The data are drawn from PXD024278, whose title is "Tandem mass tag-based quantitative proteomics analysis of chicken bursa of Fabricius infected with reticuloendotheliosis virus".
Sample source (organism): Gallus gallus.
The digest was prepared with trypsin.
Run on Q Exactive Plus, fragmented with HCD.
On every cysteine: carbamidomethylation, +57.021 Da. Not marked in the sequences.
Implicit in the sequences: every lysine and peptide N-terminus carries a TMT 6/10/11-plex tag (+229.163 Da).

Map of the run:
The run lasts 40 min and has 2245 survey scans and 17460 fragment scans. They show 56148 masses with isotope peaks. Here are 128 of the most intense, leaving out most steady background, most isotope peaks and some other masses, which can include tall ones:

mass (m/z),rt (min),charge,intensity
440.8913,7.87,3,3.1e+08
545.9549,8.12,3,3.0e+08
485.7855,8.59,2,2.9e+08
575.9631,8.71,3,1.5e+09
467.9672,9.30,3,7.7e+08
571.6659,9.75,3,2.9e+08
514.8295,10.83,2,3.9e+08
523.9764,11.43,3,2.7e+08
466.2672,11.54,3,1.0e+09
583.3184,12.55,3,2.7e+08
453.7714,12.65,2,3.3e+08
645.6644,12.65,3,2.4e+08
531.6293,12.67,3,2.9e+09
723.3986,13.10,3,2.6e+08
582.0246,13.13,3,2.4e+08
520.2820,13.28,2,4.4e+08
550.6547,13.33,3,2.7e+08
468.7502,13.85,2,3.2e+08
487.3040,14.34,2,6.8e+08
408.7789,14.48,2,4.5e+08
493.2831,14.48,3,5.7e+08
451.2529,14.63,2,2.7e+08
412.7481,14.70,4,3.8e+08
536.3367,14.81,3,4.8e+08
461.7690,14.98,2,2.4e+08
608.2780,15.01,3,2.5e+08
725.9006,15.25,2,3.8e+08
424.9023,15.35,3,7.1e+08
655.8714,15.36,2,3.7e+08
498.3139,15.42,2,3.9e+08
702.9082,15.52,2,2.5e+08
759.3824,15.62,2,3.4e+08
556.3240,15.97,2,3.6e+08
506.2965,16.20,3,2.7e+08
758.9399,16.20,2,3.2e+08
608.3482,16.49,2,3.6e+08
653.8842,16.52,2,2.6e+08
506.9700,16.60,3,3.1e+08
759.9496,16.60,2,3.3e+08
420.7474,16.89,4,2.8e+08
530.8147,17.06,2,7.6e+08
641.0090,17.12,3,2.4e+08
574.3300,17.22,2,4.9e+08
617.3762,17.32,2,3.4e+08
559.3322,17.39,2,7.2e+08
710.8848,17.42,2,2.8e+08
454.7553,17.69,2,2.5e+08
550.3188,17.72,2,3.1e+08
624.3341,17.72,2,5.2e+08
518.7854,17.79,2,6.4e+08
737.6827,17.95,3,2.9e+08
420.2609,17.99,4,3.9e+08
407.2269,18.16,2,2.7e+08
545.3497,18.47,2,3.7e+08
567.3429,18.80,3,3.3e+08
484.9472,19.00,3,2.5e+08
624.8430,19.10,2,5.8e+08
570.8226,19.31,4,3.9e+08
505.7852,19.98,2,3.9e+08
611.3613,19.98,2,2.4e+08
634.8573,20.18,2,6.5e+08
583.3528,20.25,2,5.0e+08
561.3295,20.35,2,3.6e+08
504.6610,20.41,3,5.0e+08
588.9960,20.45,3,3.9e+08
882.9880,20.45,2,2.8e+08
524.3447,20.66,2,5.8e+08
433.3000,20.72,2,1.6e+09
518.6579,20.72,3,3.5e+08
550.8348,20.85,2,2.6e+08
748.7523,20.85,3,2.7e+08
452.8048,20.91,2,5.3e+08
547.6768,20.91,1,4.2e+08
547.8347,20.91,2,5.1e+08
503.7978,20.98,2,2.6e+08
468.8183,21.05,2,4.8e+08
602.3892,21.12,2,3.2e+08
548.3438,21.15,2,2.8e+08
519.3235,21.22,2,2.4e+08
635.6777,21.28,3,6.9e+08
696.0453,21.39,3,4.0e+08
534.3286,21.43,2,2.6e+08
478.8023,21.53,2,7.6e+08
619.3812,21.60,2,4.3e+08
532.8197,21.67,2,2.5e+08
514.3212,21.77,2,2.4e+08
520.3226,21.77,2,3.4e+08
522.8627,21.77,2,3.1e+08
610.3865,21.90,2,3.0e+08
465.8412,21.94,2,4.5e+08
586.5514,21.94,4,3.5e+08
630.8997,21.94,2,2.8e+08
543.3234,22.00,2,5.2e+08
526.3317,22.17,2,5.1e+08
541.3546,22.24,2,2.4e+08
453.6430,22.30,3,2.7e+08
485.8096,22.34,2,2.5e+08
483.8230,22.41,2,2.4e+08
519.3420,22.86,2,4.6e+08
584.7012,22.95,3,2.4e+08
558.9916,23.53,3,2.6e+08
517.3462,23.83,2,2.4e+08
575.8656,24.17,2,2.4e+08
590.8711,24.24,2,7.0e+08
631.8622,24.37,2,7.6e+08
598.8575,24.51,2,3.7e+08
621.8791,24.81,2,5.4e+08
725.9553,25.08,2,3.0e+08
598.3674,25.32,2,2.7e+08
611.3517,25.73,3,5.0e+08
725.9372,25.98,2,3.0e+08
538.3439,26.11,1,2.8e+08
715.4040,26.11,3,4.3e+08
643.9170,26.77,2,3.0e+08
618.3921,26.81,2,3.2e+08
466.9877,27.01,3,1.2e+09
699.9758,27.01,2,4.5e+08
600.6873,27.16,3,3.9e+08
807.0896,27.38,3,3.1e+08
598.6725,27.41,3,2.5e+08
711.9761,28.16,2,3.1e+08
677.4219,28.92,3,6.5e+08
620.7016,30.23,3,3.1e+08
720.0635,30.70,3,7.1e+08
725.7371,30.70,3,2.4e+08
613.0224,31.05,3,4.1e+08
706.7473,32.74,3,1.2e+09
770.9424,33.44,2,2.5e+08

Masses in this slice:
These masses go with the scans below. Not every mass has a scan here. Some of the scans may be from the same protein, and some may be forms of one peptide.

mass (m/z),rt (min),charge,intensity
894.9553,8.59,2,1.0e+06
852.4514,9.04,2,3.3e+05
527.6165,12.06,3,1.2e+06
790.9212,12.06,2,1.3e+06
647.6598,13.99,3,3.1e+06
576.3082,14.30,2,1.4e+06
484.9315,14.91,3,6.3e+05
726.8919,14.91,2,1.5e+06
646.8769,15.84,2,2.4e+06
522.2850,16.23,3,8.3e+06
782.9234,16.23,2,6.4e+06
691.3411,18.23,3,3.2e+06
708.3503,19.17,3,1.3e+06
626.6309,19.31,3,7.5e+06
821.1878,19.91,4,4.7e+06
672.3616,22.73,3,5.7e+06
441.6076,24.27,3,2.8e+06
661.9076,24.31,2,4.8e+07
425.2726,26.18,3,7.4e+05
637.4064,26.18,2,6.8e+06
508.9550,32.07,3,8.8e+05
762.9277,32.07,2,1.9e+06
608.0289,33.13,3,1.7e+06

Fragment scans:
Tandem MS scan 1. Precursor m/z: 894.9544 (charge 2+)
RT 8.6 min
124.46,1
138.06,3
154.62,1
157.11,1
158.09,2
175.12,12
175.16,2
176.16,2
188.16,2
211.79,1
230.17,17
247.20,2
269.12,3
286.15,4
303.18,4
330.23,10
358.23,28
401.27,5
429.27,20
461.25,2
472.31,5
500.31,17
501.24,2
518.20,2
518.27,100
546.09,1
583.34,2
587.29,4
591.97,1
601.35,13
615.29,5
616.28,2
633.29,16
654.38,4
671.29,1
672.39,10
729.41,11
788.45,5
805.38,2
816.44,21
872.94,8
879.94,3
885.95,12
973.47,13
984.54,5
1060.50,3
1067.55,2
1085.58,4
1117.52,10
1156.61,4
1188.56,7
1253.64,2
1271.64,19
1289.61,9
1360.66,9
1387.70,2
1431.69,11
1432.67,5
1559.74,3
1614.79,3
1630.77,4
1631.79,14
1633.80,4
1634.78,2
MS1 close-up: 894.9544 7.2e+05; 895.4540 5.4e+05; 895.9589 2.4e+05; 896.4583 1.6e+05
Explained peaks: -
Hits: no reliable match

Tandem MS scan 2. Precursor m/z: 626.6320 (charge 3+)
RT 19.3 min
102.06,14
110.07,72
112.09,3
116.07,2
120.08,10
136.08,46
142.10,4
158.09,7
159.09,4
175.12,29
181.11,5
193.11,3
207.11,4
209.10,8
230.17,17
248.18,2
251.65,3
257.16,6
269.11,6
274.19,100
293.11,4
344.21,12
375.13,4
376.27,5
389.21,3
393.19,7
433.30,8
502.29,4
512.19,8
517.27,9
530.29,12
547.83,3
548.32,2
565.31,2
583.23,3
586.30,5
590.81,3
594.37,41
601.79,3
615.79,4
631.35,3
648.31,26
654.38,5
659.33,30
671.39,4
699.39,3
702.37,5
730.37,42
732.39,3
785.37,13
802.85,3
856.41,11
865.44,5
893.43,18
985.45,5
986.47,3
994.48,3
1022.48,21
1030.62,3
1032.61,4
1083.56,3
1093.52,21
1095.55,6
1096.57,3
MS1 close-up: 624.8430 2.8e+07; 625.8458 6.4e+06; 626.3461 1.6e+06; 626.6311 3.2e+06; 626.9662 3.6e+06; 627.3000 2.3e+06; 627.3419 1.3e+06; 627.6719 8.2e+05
Explained peaks: 175.12 -> y1 +R, 274.19 -> y2 +V, 389.21 -> y3 +D, 517.27 -> y4 +Q, 648.31 -> y5 +M, 785.37 -> y6 +H, 393.19 -> y6 2+, 856.41 -> y7 +A, 985.45 -> y8 +E, 344.21 -> b1 +N, 530.29 -> b2 +W, 659.33 -> b3 +E, 730.37 -> b4 +A, 893.43 -> b5 +Y, 1022.48 -> b6 +E, 1093.52 -> b7 +A, 615.79 -> b8 2+ +H, 802.85 -> b11 2+ +MQD, 158.09 -> y1-NH3, 257.16 -> y2-NH3, 502.29 -> a2, 702.37 -> a4, 865.44 -> a5, 994.48 -> a6, 181.11 -> AH-CO internal, 209.10 -> AH internal, 269.11 -> HM internal, 293.11 -> YE internal, 375.13 -> MQD internal, 512.19 -> HMQD internal, 102.06 -> Imm-E, 110.07 -> Imm-H, 112.09 -> Imm-R-NH3, 136.08 -> Imm-Y, 159.09 -> Imm-W, 230.17 -> intact tag
Hits:
#1 NWEAYEAHMQDVR (firm)
From: Selenocysteine lyase (SCLY, A0A8V1A7S2)

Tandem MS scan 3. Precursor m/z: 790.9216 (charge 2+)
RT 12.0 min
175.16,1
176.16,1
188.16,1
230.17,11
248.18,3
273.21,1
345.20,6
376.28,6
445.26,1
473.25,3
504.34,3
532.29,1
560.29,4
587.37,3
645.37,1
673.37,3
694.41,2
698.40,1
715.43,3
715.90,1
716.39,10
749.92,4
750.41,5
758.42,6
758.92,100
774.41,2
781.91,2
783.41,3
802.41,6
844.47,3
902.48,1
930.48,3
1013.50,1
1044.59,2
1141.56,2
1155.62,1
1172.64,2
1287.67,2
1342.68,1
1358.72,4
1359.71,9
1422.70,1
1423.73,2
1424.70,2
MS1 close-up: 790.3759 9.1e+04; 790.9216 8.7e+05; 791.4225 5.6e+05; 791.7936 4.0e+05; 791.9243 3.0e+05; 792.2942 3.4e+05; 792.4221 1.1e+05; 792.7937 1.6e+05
Explained peaks: 376.28 -> y1 +K, 504.34 -> y2 +Q, 345.20 -> b1 +D, 473.25 -> b2 +Q, 560.29 -> b3 +S, 673.37 -> b4 +L, 802.41 -> b5 +E, 930.48 -> b6 +Q, 587.37 -> y3-CH4SO, 715.43 -> y4-CH4SO, 844.47 -> y5-CH4SO, 1044.59 -> y7-CH4SO, 445.26 -> a2, 532.29 -> a3, 645.37 -> a4, 774.41 -> a5, 902.48 -> a6, 758.92 -> parent-CH4SO 2+, 781.91 -> parent-H2O 2+, 230.17 -> intact tag
Hits:
#1 DQSLEQM[+15.9949]QK (firm)
From: CD72 molecule (CD72, A0A3S5ZP30)

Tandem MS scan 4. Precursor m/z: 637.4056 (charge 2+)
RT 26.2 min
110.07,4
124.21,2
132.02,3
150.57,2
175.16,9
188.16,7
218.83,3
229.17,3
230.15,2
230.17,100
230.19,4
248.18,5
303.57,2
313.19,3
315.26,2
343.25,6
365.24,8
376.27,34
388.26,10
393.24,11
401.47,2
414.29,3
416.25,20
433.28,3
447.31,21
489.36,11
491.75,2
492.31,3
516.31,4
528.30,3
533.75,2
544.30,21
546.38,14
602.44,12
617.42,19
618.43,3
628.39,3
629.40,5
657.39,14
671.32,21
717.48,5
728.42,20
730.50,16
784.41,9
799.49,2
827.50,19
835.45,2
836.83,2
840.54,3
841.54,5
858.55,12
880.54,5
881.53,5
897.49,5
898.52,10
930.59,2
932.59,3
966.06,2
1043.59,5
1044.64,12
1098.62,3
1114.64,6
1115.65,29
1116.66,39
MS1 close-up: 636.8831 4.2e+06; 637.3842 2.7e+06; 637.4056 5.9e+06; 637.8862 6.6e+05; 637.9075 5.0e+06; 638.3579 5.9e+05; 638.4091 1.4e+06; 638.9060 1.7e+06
Explained peaks: 376.27 -> y1 +K, 447.31 -> y2 +A, 546.38 -> y3 +V, 617.42 -> y4 +A, 730.50 -> y5 +L, 858.55 -> y6 +Q, 416.25 -> b1 +W, 544.30 -> b2 +Q, 657.39 -> b3 +L, 728.42 -> b4 +A, 827.50 -> b5 +V, 898.52 -> b6 +A, 841.54 -> y6-NH3, 388.26 -> a1, 516.31 -> a2, 629.40 -> a3, 628.39 -> parent-H2O 2+, 313.19 -> QLA internal, 230.17 -> intact tag
Hits:
#1 WQLAVAK (firm)
From: Nucleolar RNA helicase 2 (LOC423693, A0A8V0ZTR5)

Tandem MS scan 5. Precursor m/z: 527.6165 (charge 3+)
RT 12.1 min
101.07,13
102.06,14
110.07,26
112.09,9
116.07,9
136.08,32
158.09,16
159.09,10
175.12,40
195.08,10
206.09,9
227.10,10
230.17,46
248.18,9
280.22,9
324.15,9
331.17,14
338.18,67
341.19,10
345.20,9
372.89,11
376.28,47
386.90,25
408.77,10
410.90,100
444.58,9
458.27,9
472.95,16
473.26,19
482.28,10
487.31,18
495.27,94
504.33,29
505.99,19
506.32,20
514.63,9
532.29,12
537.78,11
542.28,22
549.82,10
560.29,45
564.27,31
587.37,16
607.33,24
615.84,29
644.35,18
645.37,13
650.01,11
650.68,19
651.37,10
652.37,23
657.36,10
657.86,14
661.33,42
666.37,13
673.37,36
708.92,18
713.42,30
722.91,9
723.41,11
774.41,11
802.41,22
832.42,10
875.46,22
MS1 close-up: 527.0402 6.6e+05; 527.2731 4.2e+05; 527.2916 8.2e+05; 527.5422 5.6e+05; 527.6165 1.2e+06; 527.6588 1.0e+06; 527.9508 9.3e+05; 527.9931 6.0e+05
The same neutral mass as scan 3, at another charge and at about the same time. Recurring here: scan 3's b1, b2, b3, b4, b5, y1 and y2.
Explained peaks: 376.28 -> y1 +K, 504.33 -> y2 +Q, 651.37 -> y3 +M[+15.9949], 341.19 -> y6 3+ +LEQ, 345.20 -> b1 +D, 473.26 -> b2 +Q, 560.29 -> b3 +S, 673.37 -> b4 +L, 802.41 -> b5 +E, 487.31 -> y2-NH3, 587.37 -> y3-CH4SO, 542.28 -> b3-H2O, 532.29 -> a3, 101.07 -> Imm-Q, 102.06 -> Imm-E, 230.17 -> intact tag
Hits:
#1 DQSLEQM[+15.9949]QK (firm)
From: CD72 molecule (CD72, A0A3S5ZP30)
Probably co-isolated: KAGERDDTIPPEYR (4+), giving 175.12 -> y1, 338.18 -> y2, 564.27 -> y4, 661.33 -> y5, 774.41 -> y6, 875.46 -> y7

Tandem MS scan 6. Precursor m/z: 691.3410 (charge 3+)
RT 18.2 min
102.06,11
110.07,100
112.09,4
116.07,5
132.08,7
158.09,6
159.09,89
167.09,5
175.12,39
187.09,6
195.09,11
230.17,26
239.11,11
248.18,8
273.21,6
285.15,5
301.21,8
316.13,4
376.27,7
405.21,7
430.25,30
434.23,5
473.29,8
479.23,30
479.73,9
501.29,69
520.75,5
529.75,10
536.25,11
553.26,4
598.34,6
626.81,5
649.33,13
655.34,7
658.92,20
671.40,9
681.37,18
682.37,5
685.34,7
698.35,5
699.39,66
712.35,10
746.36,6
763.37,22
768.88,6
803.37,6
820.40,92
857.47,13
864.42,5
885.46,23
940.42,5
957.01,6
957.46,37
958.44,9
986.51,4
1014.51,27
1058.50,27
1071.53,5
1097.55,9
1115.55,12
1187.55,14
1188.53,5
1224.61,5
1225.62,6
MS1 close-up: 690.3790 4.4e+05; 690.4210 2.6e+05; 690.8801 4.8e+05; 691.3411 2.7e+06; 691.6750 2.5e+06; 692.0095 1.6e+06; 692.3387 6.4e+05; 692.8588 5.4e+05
Explained peaks: 175.12 -> y1 +R, 405.21 -> y3 +TE, 536.25 -> y4 +M, 649.33 -> y5 +L, 763.37 -> y6 +N, 820.40 -> y7 +G, 957.46 -> y8 +H, 479.23 -> y8 2+, 1058.50 -> y9 +T, 529.75 -> y9 2+, 1187.55 -> y10 +E, 301.21 -> b1 +A, 430.25 -> b2 +E, 501.29 -> b3 +A, 598.34 -> b4 +P, 699.39 -> b5 +T, 885.46 -> b6 +W, 1014.51 -> b7 +E, 1115.55 -> b8 +T, 626.81 -> b9 2+ +H, 712.35 -> b11 2+ +GN, 768.88 -> b12 2+ +L, 158.09 -> y1-NH3, 746.36 -> y6-NH3, 803.37 -> y7-NH3, 940.42 -> y8-NH3, 520.75 -> y9-H2O 2+, 681.37 -> b5-H2O, 1097.55 -> b8-H2O, 273.21 -> a1, 473.29 -> a3, 671.40 -> a5, 857.47 -> a6, 986.51 -> a7, 685.34 -> parent-H2O 3+, 167.09 -> HG-CO internal, 195.09 -> HG internal, 239.11 -> TH internal, 285.15 -> GNL internal, 316.13 -> WE internal, 102.06 -> Imm-E, 110.07 -> Imm-H, 112.09 -> Imm-R-NH3, 159.09 -> Imm-W, 230.17 -> intact tag
Hits:
#1 AEAPTWETHGNLMTER (firm)
From: Nucleoporin NUP188 (NUP188, A0A8V1A9R3)

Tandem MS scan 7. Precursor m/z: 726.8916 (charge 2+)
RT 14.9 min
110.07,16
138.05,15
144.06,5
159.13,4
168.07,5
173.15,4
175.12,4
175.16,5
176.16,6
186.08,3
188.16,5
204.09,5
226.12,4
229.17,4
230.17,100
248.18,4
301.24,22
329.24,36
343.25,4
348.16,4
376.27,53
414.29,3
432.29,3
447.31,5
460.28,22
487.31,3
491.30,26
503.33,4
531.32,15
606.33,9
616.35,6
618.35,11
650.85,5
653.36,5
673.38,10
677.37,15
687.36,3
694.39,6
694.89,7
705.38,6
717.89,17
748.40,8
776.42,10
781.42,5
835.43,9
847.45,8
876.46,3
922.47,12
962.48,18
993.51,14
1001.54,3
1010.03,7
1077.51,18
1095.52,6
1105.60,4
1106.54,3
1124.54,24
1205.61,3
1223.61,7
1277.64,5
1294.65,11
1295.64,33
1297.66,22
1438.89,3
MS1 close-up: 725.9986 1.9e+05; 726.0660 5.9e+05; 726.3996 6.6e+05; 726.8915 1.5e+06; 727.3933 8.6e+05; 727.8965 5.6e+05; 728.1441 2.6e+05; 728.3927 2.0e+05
Explained peaks: 376.27 -> y1 +K, 491.30 -> y2 +D, 606.33 -> y3 +D, 677.37 -> y4 +A, 748.40 -> y5 +A, 835.43 -> y6 +S, 922.47 -> y7 +S, 993.51 -> y8 +A, 1124.54 -> y9 +M, 329.24 -> b1 +V, 460.28 -> b2 +M, 531.32 -> b3 +A, 618.35 -> b4 +S, 705.38 -> b5 +S, 776.42 -> b6 +A, 847.45 -> b7 +A, 962.48 -> b8 +D, 1077.51 -> b9 +D, 1106.54 -> y9-H2O, 301.24 -> a1, 432.29 -> a2, 717.89 -> parent-H2O 2+, 230.17 -> intact tag
Hits:
#1 VMASSAADDK (firm)
From: Glypican-1 (GPC1, A0A8V0ZS88)

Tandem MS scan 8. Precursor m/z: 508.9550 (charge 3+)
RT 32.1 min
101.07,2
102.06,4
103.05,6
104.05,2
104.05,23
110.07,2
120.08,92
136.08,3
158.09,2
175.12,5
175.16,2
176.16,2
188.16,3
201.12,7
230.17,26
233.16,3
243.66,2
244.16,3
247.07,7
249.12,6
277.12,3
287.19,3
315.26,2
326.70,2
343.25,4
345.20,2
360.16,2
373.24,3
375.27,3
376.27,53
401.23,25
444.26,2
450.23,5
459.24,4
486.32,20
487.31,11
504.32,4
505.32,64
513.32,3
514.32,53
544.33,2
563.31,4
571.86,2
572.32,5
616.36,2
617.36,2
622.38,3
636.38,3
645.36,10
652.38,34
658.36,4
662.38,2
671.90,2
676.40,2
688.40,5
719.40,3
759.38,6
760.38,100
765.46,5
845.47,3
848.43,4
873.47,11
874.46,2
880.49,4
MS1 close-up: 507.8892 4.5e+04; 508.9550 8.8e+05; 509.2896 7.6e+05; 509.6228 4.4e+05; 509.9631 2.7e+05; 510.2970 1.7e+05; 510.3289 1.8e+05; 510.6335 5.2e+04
Explained peaks: 376.27 -> y1 +K, 505.32 -> y2 +E, 652.38 -> y3 +F, 326.70 -> y3 2+, 765.46 -> y4 +L, 880.49 -> y5 +D, 287.19 -> b1 +G, 401.23 -> b2 +N, 514.32 -> b3 +L, 645.36 -> b4 +M, 760.38 -> b5 +D, 873.47 -> b6 +L, 487.31 -> y2-H2O, 244.16 -> y2-H2O 2+, 373.24 -> a2, 486.32 -> a3, 617.36 -> a4, 845.47 -> a6, 247.07 -> MD internal, 249.12 -> FE-CO internal, 277.12 -> FE internal, 102.06 -> Imm-E, 104.05 -> Imm-M, 120.08 -> Imm-F, 230.17 -> intact tag
Hits:
#1 GNLMDLFEK (firm)
From: UTP20 small subunit processome component (UTP20, A0A8V0YC22)

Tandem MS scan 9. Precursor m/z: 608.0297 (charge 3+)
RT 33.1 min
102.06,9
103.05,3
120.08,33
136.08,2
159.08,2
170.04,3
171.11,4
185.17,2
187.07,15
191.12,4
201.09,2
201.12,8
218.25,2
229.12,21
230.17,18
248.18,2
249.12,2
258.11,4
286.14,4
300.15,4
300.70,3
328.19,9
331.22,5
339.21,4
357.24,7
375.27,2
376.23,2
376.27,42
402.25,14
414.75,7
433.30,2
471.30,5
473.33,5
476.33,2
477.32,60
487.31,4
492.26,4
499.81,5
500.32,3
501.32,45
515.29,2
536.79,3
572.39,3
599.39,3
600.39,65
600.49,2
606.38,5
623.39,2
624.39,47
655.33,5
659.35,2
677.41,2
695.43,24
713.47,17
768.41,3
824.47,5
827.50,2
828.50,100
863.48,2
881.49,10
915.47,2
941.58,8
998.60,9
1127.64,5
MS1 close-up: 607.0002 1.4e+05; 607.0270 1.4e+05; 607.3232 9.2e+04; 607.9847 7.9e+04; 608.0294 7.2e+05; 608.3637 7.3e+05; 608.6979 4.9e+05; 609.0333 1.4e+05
Explained peaks: 376.27 -> y1 +K, 477.32 -> y2 +T, 624.39 -> y3 +F, 695.43 -> y4 +A, 824.47 -> y5 +E, 881.49 -> y6 +G, 331.22 -> b1 +T, 402.25 -> b2 +A, 501.32 -> b3 +V, 600.39 -> b4 +V, 713.47 -> b5 +L, 828.50 -> b6 +D, 998.60 -> b8 +LG, 1127.64 -> b9 +E, 606.38 -> y3-H2O, 677.41 -> y4-H2O, 339.21 -> y4-H2O 2+, 863.48 -> y6-H2O, 473.33 -> a3, 572.39 -> a4, 159.08 -> GE-CO internal, 171.11 -> AV internal, 187.07 -> GE internal, 201.09 -> EA internal, 201.12 -> LD-CO internal, 229.12 -> LD internal, 249.12 -> FT internal, 258.11 -> GEA internal, 286.14 -> DLG internal, 300.15 -> LGE internal, 328.19 -> VLD internal, 102.06 -> Imm-E, 120.08 -> Imm-F, 230.17 -> intact tag
Hits:
#1 TAVVLDLGEAFTK (firm)
From: Actin-related protein 10 (ACTR10, F1NG10)
Probably co-isolated: FDYIFFTGSPSVGR (3+), giving 492.26 -> b2, 515.29 -> y5, 655.33 -> b3, 659.35 -> y7, 768.41 -> b4

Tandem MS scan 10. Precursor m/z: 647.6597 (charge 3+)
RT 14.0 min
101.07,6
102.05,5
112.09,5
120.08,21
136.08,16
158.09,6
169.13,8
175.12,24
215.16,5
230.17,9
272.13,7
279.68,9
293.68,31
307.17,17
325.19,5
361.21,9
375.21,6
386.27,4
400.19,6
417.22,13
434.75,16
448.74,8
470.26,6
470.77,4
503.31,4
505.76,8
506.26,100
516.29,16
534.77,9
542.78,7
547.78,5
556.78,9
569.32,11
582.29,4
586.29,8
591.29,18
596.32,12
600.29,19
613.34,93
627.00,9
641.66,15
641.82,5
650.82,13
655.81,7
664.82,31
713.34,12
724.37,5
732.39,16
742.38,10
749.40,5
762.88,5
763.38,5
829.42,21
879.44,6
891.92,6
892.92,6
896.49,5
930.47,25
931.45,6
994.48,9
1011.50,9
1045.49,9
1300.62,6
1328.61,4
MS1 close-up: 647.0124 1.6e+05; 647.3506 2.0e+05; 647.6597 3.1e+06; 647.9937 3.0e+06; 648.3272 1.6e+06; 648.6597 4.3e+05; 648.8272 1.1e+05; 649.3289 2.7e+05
Explained peaks: 175.12 -> y1 +R, 417.22 -> y3 +QN, 516.29 -> y4 +V, 613.34 -> y5 +P, 307.17 -> y5 2+, 742.38 -> y6 +E, 829.42 -> y7 +S, 930.47 -> y8 +T, 1045.49 -> y9 +D, 386.27 -> b1 +R, 293.68 -> b3 2+ +AE, 375.21 -> b4 2+ +Y, 896.49 -> b5 +F, 448.74 -> b5 2+, 1011.50 -> b6 +D, 506.26 -> b6 2+, 556.78 -> b7 2+ +T, 600.29 -> b8 2+ +S, 1328.61 -> b9 +E, 664.82 -> b9 2+, 713.34 -> b10 2+ +P, 762.88 -> b11 2+ +V, 158.09 -> y1-NH3, 272.13 -> y2-NH3, 400.19 -> y3-NH3, 596.32 -> y5-NH3, 724.37 -> y6-H2O, 569.32 -> b3-NH3, 732.39 -> b4-NH3, 879.44 -> b5-NH3, 994.48 -> b6-NH3, 547.78 -> b7-H2O 2+, 591.29 -> b8-H2O 2+, 655.81 -> b9-H2O 2+, 641.66 -> parent-H2O 3+, 325.19 -> PVQ internal, 101.07 -> Imm-Q, 102.05 -> Imm-E, 112.09 -> Imm-R-NH3, 120.08 -> Imm-F, 136.08 -> Imm-Y, 230.17 -> intact tag, 763.38 -> b11 2+ iso1
Hits:
#1 RAEYFDTSEPVQNR (firm)
From: Pre-mRNA-splicing factor SYF1 (RCJMB04_29p4, Q5ZI64)

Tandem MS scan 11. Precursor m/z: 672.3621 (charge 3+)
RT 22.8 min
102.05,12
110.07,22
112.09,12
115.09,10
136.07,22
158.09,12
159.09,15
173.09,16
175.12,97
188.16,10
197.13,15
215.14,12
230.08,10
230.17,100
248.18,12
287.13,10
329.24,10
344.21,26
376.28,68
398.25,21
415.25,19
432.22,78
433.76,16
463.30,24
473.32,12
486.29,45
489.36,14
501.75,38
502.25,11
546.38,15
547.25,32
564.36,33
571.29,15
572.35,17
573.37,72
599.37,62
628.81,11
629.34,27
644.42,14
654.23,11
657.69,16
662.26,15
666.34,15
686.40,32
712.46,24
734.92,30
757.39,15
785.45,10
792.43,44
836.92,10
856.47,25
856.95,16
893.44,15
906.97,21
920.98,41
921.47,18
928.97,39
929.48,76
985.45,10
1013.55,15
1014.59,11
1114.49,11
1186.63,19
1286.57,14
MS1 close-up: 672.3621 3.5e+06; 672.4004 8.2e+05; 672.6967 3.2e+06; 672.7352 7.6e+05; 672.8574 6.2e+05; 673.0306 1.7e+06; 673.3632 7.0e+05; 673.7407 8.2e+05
Explained peaks: 175.12 -> y1 +R, 432.22 -> y4 +GAE, 547.25 -> y5 +D, 501.75 -> y9 2+, 344.21 -> b1 +N, 415.25 -> b2 +A, 486.29 -> b3 +A, 599.37 -> b4 +L, 712.46 -> b5 +L, 734.92 -> b12 2+, 792.43 -> b13 2+ +D, 856.47 -> b15 2+ +GA, 920.98 -> b16 2+ +E, 158.09 -> y1-NH3, 287.13 -> y2-NH3, 102.05 -> Imm-E, 112.09 -> Imm-R-NH3, 230.17 -> intact tag
Hits:
#1 NAALLTAEALRDDGAER (firm)
From: Pre-mRNA-splicing factor SYF1 (RCJMB04_29p4, Q5ZI64)

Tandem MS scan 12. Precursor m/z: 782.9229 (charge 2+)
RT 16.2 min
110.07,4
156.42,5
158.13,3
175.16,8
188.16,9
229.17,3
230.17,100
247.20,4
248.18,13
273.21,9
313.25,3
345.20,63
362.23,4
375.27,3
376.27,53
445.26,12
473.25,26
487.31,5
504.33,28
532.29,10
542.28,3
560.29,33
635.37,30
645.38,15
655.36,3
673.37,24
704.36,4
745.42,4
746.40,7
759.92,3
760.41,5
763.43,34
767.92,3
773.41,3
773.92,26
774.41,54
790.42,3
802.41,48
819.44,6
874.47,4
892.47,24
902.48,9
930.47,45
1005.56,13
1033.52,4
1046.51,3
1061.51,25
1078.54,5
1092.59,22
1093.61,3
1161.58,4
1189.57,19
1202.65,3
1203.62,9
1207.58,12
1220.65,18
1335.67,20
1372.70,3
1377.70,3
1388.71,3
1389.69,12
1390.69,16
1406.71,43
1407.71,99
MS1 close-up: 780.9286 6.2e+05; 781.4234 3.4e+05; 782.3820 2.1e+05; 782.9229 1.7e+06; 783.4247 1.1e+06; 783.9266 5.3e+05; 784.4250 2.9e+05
Relative to scan 5, the neutral mass is about 16.00 Da lighter. Shared peaks include that scan's b1, b2, b3, b4, b5, y1 and y2. Moved by the same mass: that scan's y3 to 635.37.
Explained peaks: 376.27 -> y1 +K, 504.33 -> y2 +Q, 635.37 -> y3 +M, 763.43 -> y4 +Q, 892.47 -> y5 +E, 1005.56 -> y6 +L, 1092.59 -> y7 +S, 1220.65 -> y8 +Q, 345.20 -> b1 +D, 473.25 -> b2 +Q, 560.29 -> b3 +S, 673.37 -> b4 +L, 802.41 -> b5 +E, 930.47 -> b6 +Q, 1061.51 -> b7 +M, 1189.57 -> b8 +Q, 487.31 -> y2-NH3, 745.42 -> y4-H2O, 746.40 -> y4-NH3, 874.47 -> y5-H2O, 1203.62 -> y8-NH3, 542.28 -> b3-H2O, 655.36 -> b4-H2O, 445.26 -> a2, 532.29 -> a3, 645.38 -> a4, 902.48 -> a6, 773.92 -> parent-H2O 2+, 774.41 -> parent-NH3 2+, 230.17 -> intact tag
Hits:
#1 DQSLEQMQK (firm)
From: CD72 molecule (CD72, A0A3S5ZP30)

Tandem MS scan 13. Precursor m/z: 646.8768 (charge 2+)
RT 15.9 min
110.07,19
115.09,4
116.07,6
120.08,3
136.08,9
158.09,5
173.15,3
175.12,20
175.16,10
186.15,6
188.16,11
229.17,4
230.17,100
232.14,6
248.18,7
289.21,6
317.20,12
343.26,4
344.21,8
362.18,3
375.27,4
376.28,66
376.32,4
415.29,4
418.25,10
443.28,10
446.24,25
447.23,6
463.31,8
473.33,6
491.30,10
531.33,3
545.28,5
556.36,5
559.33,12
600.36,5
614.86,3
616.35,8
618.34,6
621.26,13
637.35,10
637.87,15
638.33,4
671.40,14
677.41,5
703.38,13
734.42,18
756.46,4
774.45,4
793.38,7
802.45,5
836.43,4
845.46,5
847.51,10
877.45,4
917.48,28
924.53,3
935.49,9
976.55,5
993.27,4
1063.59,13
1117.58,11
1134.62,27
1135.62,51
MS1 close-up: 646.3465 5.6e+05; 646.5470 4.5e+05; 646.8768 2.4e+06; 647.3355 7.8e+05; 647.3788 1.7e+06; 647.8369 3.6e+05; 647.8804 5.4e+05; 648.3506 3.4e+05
Explained peaks: 376.28 -> y1 +K, 491.30 -> y2 +D, 677.41 -> y4 +SV, 734.42 -> y5 +G, 847.51 -> y6 +L, 976.55 -> y7 +E, 317.20 -> b1 +S, 446.24 -> b2 +E, 559.33 -> b3 +L, 616.35 -> b4 +G, 703.38 -> b5 +S, 802.45 -> b6 +V, 917.48 -> b7 +D, 289.21 -> a1, 418.25 -> a2, 531.33 -> a3, 637.87 -> parent-H2O 2+, 230.17 -> intact tag
Hits:
#1 SELGSVDK (firm)
From: Nucleoporin NUP188 (NUP188, A0A8V1A9R3)

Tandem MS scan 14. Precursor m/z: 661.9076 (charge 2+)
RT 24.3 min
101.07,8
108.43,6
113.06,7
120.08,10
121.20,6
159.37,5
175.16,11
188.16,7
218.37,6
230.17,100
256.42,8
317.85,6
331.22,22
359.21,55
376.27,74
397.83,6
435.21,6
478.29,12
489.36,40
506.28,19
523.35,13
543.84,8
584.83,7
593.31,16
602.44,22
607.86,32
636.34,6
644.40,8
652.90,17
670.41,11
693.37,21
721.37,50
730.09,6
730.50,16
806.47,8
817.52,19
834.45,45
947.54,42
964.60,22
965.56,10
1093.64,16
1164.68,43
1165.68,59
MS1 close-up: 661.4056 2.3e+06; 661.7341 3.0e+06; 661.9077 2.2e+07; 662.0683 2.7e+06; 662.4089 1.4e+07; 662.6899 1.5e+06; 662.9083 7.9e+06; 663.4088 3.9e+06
Explained peaks: 376.27 -> y1 +K, 489.36 -> y2 +I, 602.44 -> y3 +I, 730.50 -> y4 +Q, 964.60 -> y6 +FS, 359.21 -> b1 +E, 506.28 -> b2 +F, 593.31 -> b3 +S, 721.37 -> b4 +Q, 834.45 -> b5 +I, 947.54 -> b6 +I, 331.22 -> a1, 478.29 -> a2, 693.37 -> a4, 652.90 -> parent-H2O 2+, 101.07 -> Imm-Q, 120.08 -> Imm-F, 230.17 -> intact tag
Hits:
#1 EFSQIIK (firm)
From: Fumarate hydratase, mitochondrial (FH, A0A8V0Y9B0)

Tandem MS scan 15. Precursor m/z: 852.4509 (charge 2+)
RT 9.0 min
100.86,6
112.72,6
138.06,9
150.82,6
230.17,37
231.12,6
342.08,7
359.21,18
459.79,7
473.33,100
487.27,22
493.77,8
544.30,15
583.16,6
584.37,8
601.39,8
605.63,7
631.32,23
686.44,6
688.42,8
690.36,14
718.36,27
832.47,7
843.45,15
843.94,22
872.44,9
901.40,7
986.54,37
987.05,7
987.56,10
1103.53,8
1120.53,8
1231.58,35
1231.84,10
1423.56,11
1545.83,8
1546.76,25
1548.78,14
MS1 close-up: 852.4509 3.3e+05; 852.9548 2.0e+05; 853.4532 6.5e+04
Explained peaks: 473.33 -> y2 +PK, 601.39 -> y3 +Q, 688.42 -> y4 +S, 832.47 -> y6 +GS, 986.54 -> y8 +PG, 493.77 -> y8 2+, 359.21 -> b1 +E, 487.27 -> b2 +Q, 544.30 -> b3 +G, 631.32 -> b4 +S, 718.36 -> b5 +S, 872.44 -> b7 +PG, 1103.53 -> b10 +GSS, 1231.58 -> b11 +Q, 584.37 -> y3-NH3, 690.36 -> a5, 843.45 -> parent-H2O 2+, 843.94 -> parent-NH3 2+, 230.17 -> intact tag
Hits:
#1 EQGSSPGGSSQPK (firm)
From: Insulin like growth factor 2 mRNA binding protein 2 (IGF2BP2, A0A8V1A171)

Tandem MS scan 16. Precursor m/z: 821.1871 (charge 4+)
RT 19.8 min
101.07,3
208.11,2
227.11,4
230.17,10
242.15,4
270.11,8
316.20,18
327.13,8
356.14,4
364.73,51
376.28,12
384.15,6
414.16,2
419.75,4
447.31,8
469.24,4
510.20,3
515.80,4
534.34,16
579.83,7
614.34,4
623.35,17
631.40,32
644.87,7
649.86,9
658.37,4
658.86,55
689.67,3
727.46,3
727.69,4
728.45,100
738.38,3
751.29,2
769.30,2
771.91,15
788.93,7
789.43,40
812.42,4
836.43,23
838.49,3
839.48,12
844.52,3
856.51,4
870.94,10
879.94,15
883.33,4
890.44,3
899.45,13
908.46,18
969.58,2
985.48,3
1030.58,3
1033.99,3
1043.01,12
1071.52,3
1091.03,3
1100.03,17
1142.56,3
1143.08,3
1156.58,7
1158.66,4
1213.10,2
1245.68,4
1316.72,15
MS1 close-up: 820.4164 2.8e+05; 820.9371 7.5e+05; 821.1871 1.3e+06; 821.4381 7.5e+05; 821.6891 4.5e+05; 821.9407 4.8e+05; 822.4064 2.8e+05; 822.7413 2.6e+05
Explained peaks: 376.28 -> y1 +K, 447.31 -> y2 +A, 534.34 -> y3 +S, 631.40 -> y4 +P, 316.20 -> y4 2+, 728.45 -> y5 +P, 364.73 -> y5 2+, 856.51 -> y6 +Q, 969.58 -> y7 +L, 844.52 -> b4, 1030.58 -> b6 +GE, 515.80 -> b6 2+, 1158.66 -> b7 +Q, 579.83 -> b7 2+, 1245.68 -> b8 +S, 623.35 -> b8 2+, 1316.72 -> b9 +A, 658.86 -> b9 2+, 771.91 -> b11 2+ +PE, 836.43 -> b12 2+ +E, 879.94 -> b13 2+ +S, 908.46 -> b14 2+ +G, 985.48 -> b16 2+ +PG, 1043.01 -> b17 2+ +D, 1071.52 -> b18 2+ +G, 1100.03 -> b19 2+ +G, 1156.58 -> b20 2+ +L, 1213.10 -> b21 2+ +L, 838.49 -> y6-H2O, 839.48 -> y6-NH3, 419.75 -> y6-H2O 2+, 614.34 -> b8-H2O 2+, 649.86 -> b9-H2O 2+, 870.94 -> b13-H2O 2+, 899.45 -> b14-H2O 2+, 1033.99 -> b17-H2O 2+, 1091.03 -> b19-H2O 2+, 270.11 -> PGD internal, 327.13 -> GPGD internal, 356.14 -> PEE internal, 384.15 -> PGDGG internal, 230.17 -> intact tag
Hits:
#1 GKAEGEQSAPEESGPGDGGLLQPPSAK as its M+1 isotope (firm)
From: Nucleolar RNA helicase 2 (LOC423693, A0A8V0ZTR5)

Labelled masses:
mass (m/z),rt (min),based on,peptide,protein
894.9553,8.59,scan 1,unknown,-
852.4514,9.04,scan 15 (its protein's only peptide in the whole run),EQGSSPGGSSQPK,IGF2BP2 (rests on one peptide)
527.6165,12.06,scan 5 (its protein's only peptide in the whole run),DQSLEQM[+15.9949]QK,CD72 (rests on one peptide)
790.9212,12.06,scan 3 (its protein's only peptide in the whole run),DQSLEQM[+15.9949]QK,CD72 (rests on one peptide)
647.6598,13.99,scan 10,RAEYFDTSEPVQNR,Pre-mRNA-splicing factor SYF1 (Q5ZI64)
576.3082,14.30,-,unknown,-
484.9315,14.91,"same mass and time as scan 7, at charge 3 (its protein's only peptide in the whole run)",VMASSAADDK,GPC1 (rests on one peptide)
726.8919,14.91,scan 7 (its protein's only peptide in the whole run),VMASSAADDK,GPC1 (rests on one peptide)
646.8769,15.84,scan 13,SELGSVDK,NUP188
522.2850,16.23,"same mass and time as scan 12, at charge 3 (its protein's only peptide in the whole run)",DQSLEQMQK,CD72 (rests on one peptide)
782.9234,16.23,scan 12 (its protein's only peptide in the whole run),DQSLEQMQK,CD72 (rests on one peptide)
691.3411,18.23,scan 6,AEAPTWETHGNLMTER,NUP188
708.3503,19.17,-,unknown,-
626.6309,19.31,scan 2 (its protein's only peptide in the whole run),NWEAYEAHMQDVR,SCLY (rests on one peptide)
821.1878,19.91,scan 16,GKAEGEQSAPEESGPGDGGLLQPPSAK as its M+1 isotope,Nucleolar RNA helicase 2 (A0A8V0ZTR5)
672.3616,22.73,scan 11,NAALLTAEALRDDGAER,Pre-mRNA-splicing factor SYF1 (Q5ZI64)
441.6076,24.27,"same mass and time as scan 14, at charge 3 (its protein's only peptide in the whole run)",EFSQIIK,"Fumarate hydratase, mitochondrial (A0A8V0Y9B0) (rests on one peptide)"
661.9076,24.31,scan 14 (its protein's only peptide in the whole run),EFSQIIK,"Fumarate hydratase, mitochondrial (A0A8V0Y9B0) (rests on one peptide)"
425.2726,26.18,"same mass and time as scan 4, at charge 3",WQLAVAK,Nucleolar RNA helicase 2 (A0A8V0ZTR5)
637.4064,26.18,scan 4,WQLAVAK,Nucleolar RNA helicase 2 (A0A8V0ZTR5)
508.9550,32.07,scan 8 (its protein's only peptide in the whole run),GNLMDLFEK,UTP20 (rests on one peptide)
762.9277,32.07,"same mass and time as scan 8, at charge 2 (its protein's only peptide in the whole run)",GNLMDLFEK,UTP20 (rests on one peptide)
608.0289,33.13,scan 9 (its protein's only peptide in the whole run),TAVVLDLGEAFTK,ACTR10 (rests on one peptide)

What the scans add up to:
- Scans 4 and 16: 2 peptides of Nucleolar RNA helicase 2 (LOC423693, A0A8V0ZTR5). These scans cover residues 49-75 and 638-644 of its 686 residues.
- Scans 6 and 13: 2 peptides of Nucleoporin NUP188 (NUP188, A0A8V1A9R3). These scans cover residues 181-196 and 1169-1176 of its 1766 residues.
- Scans 10 and 11: 2 peptides of Pre-mRNA-splicing factor SYF1 (RCJMB04_29p4, Q5ZI64). These scans cover residues 338-351 and 641-657 of its 716 residues.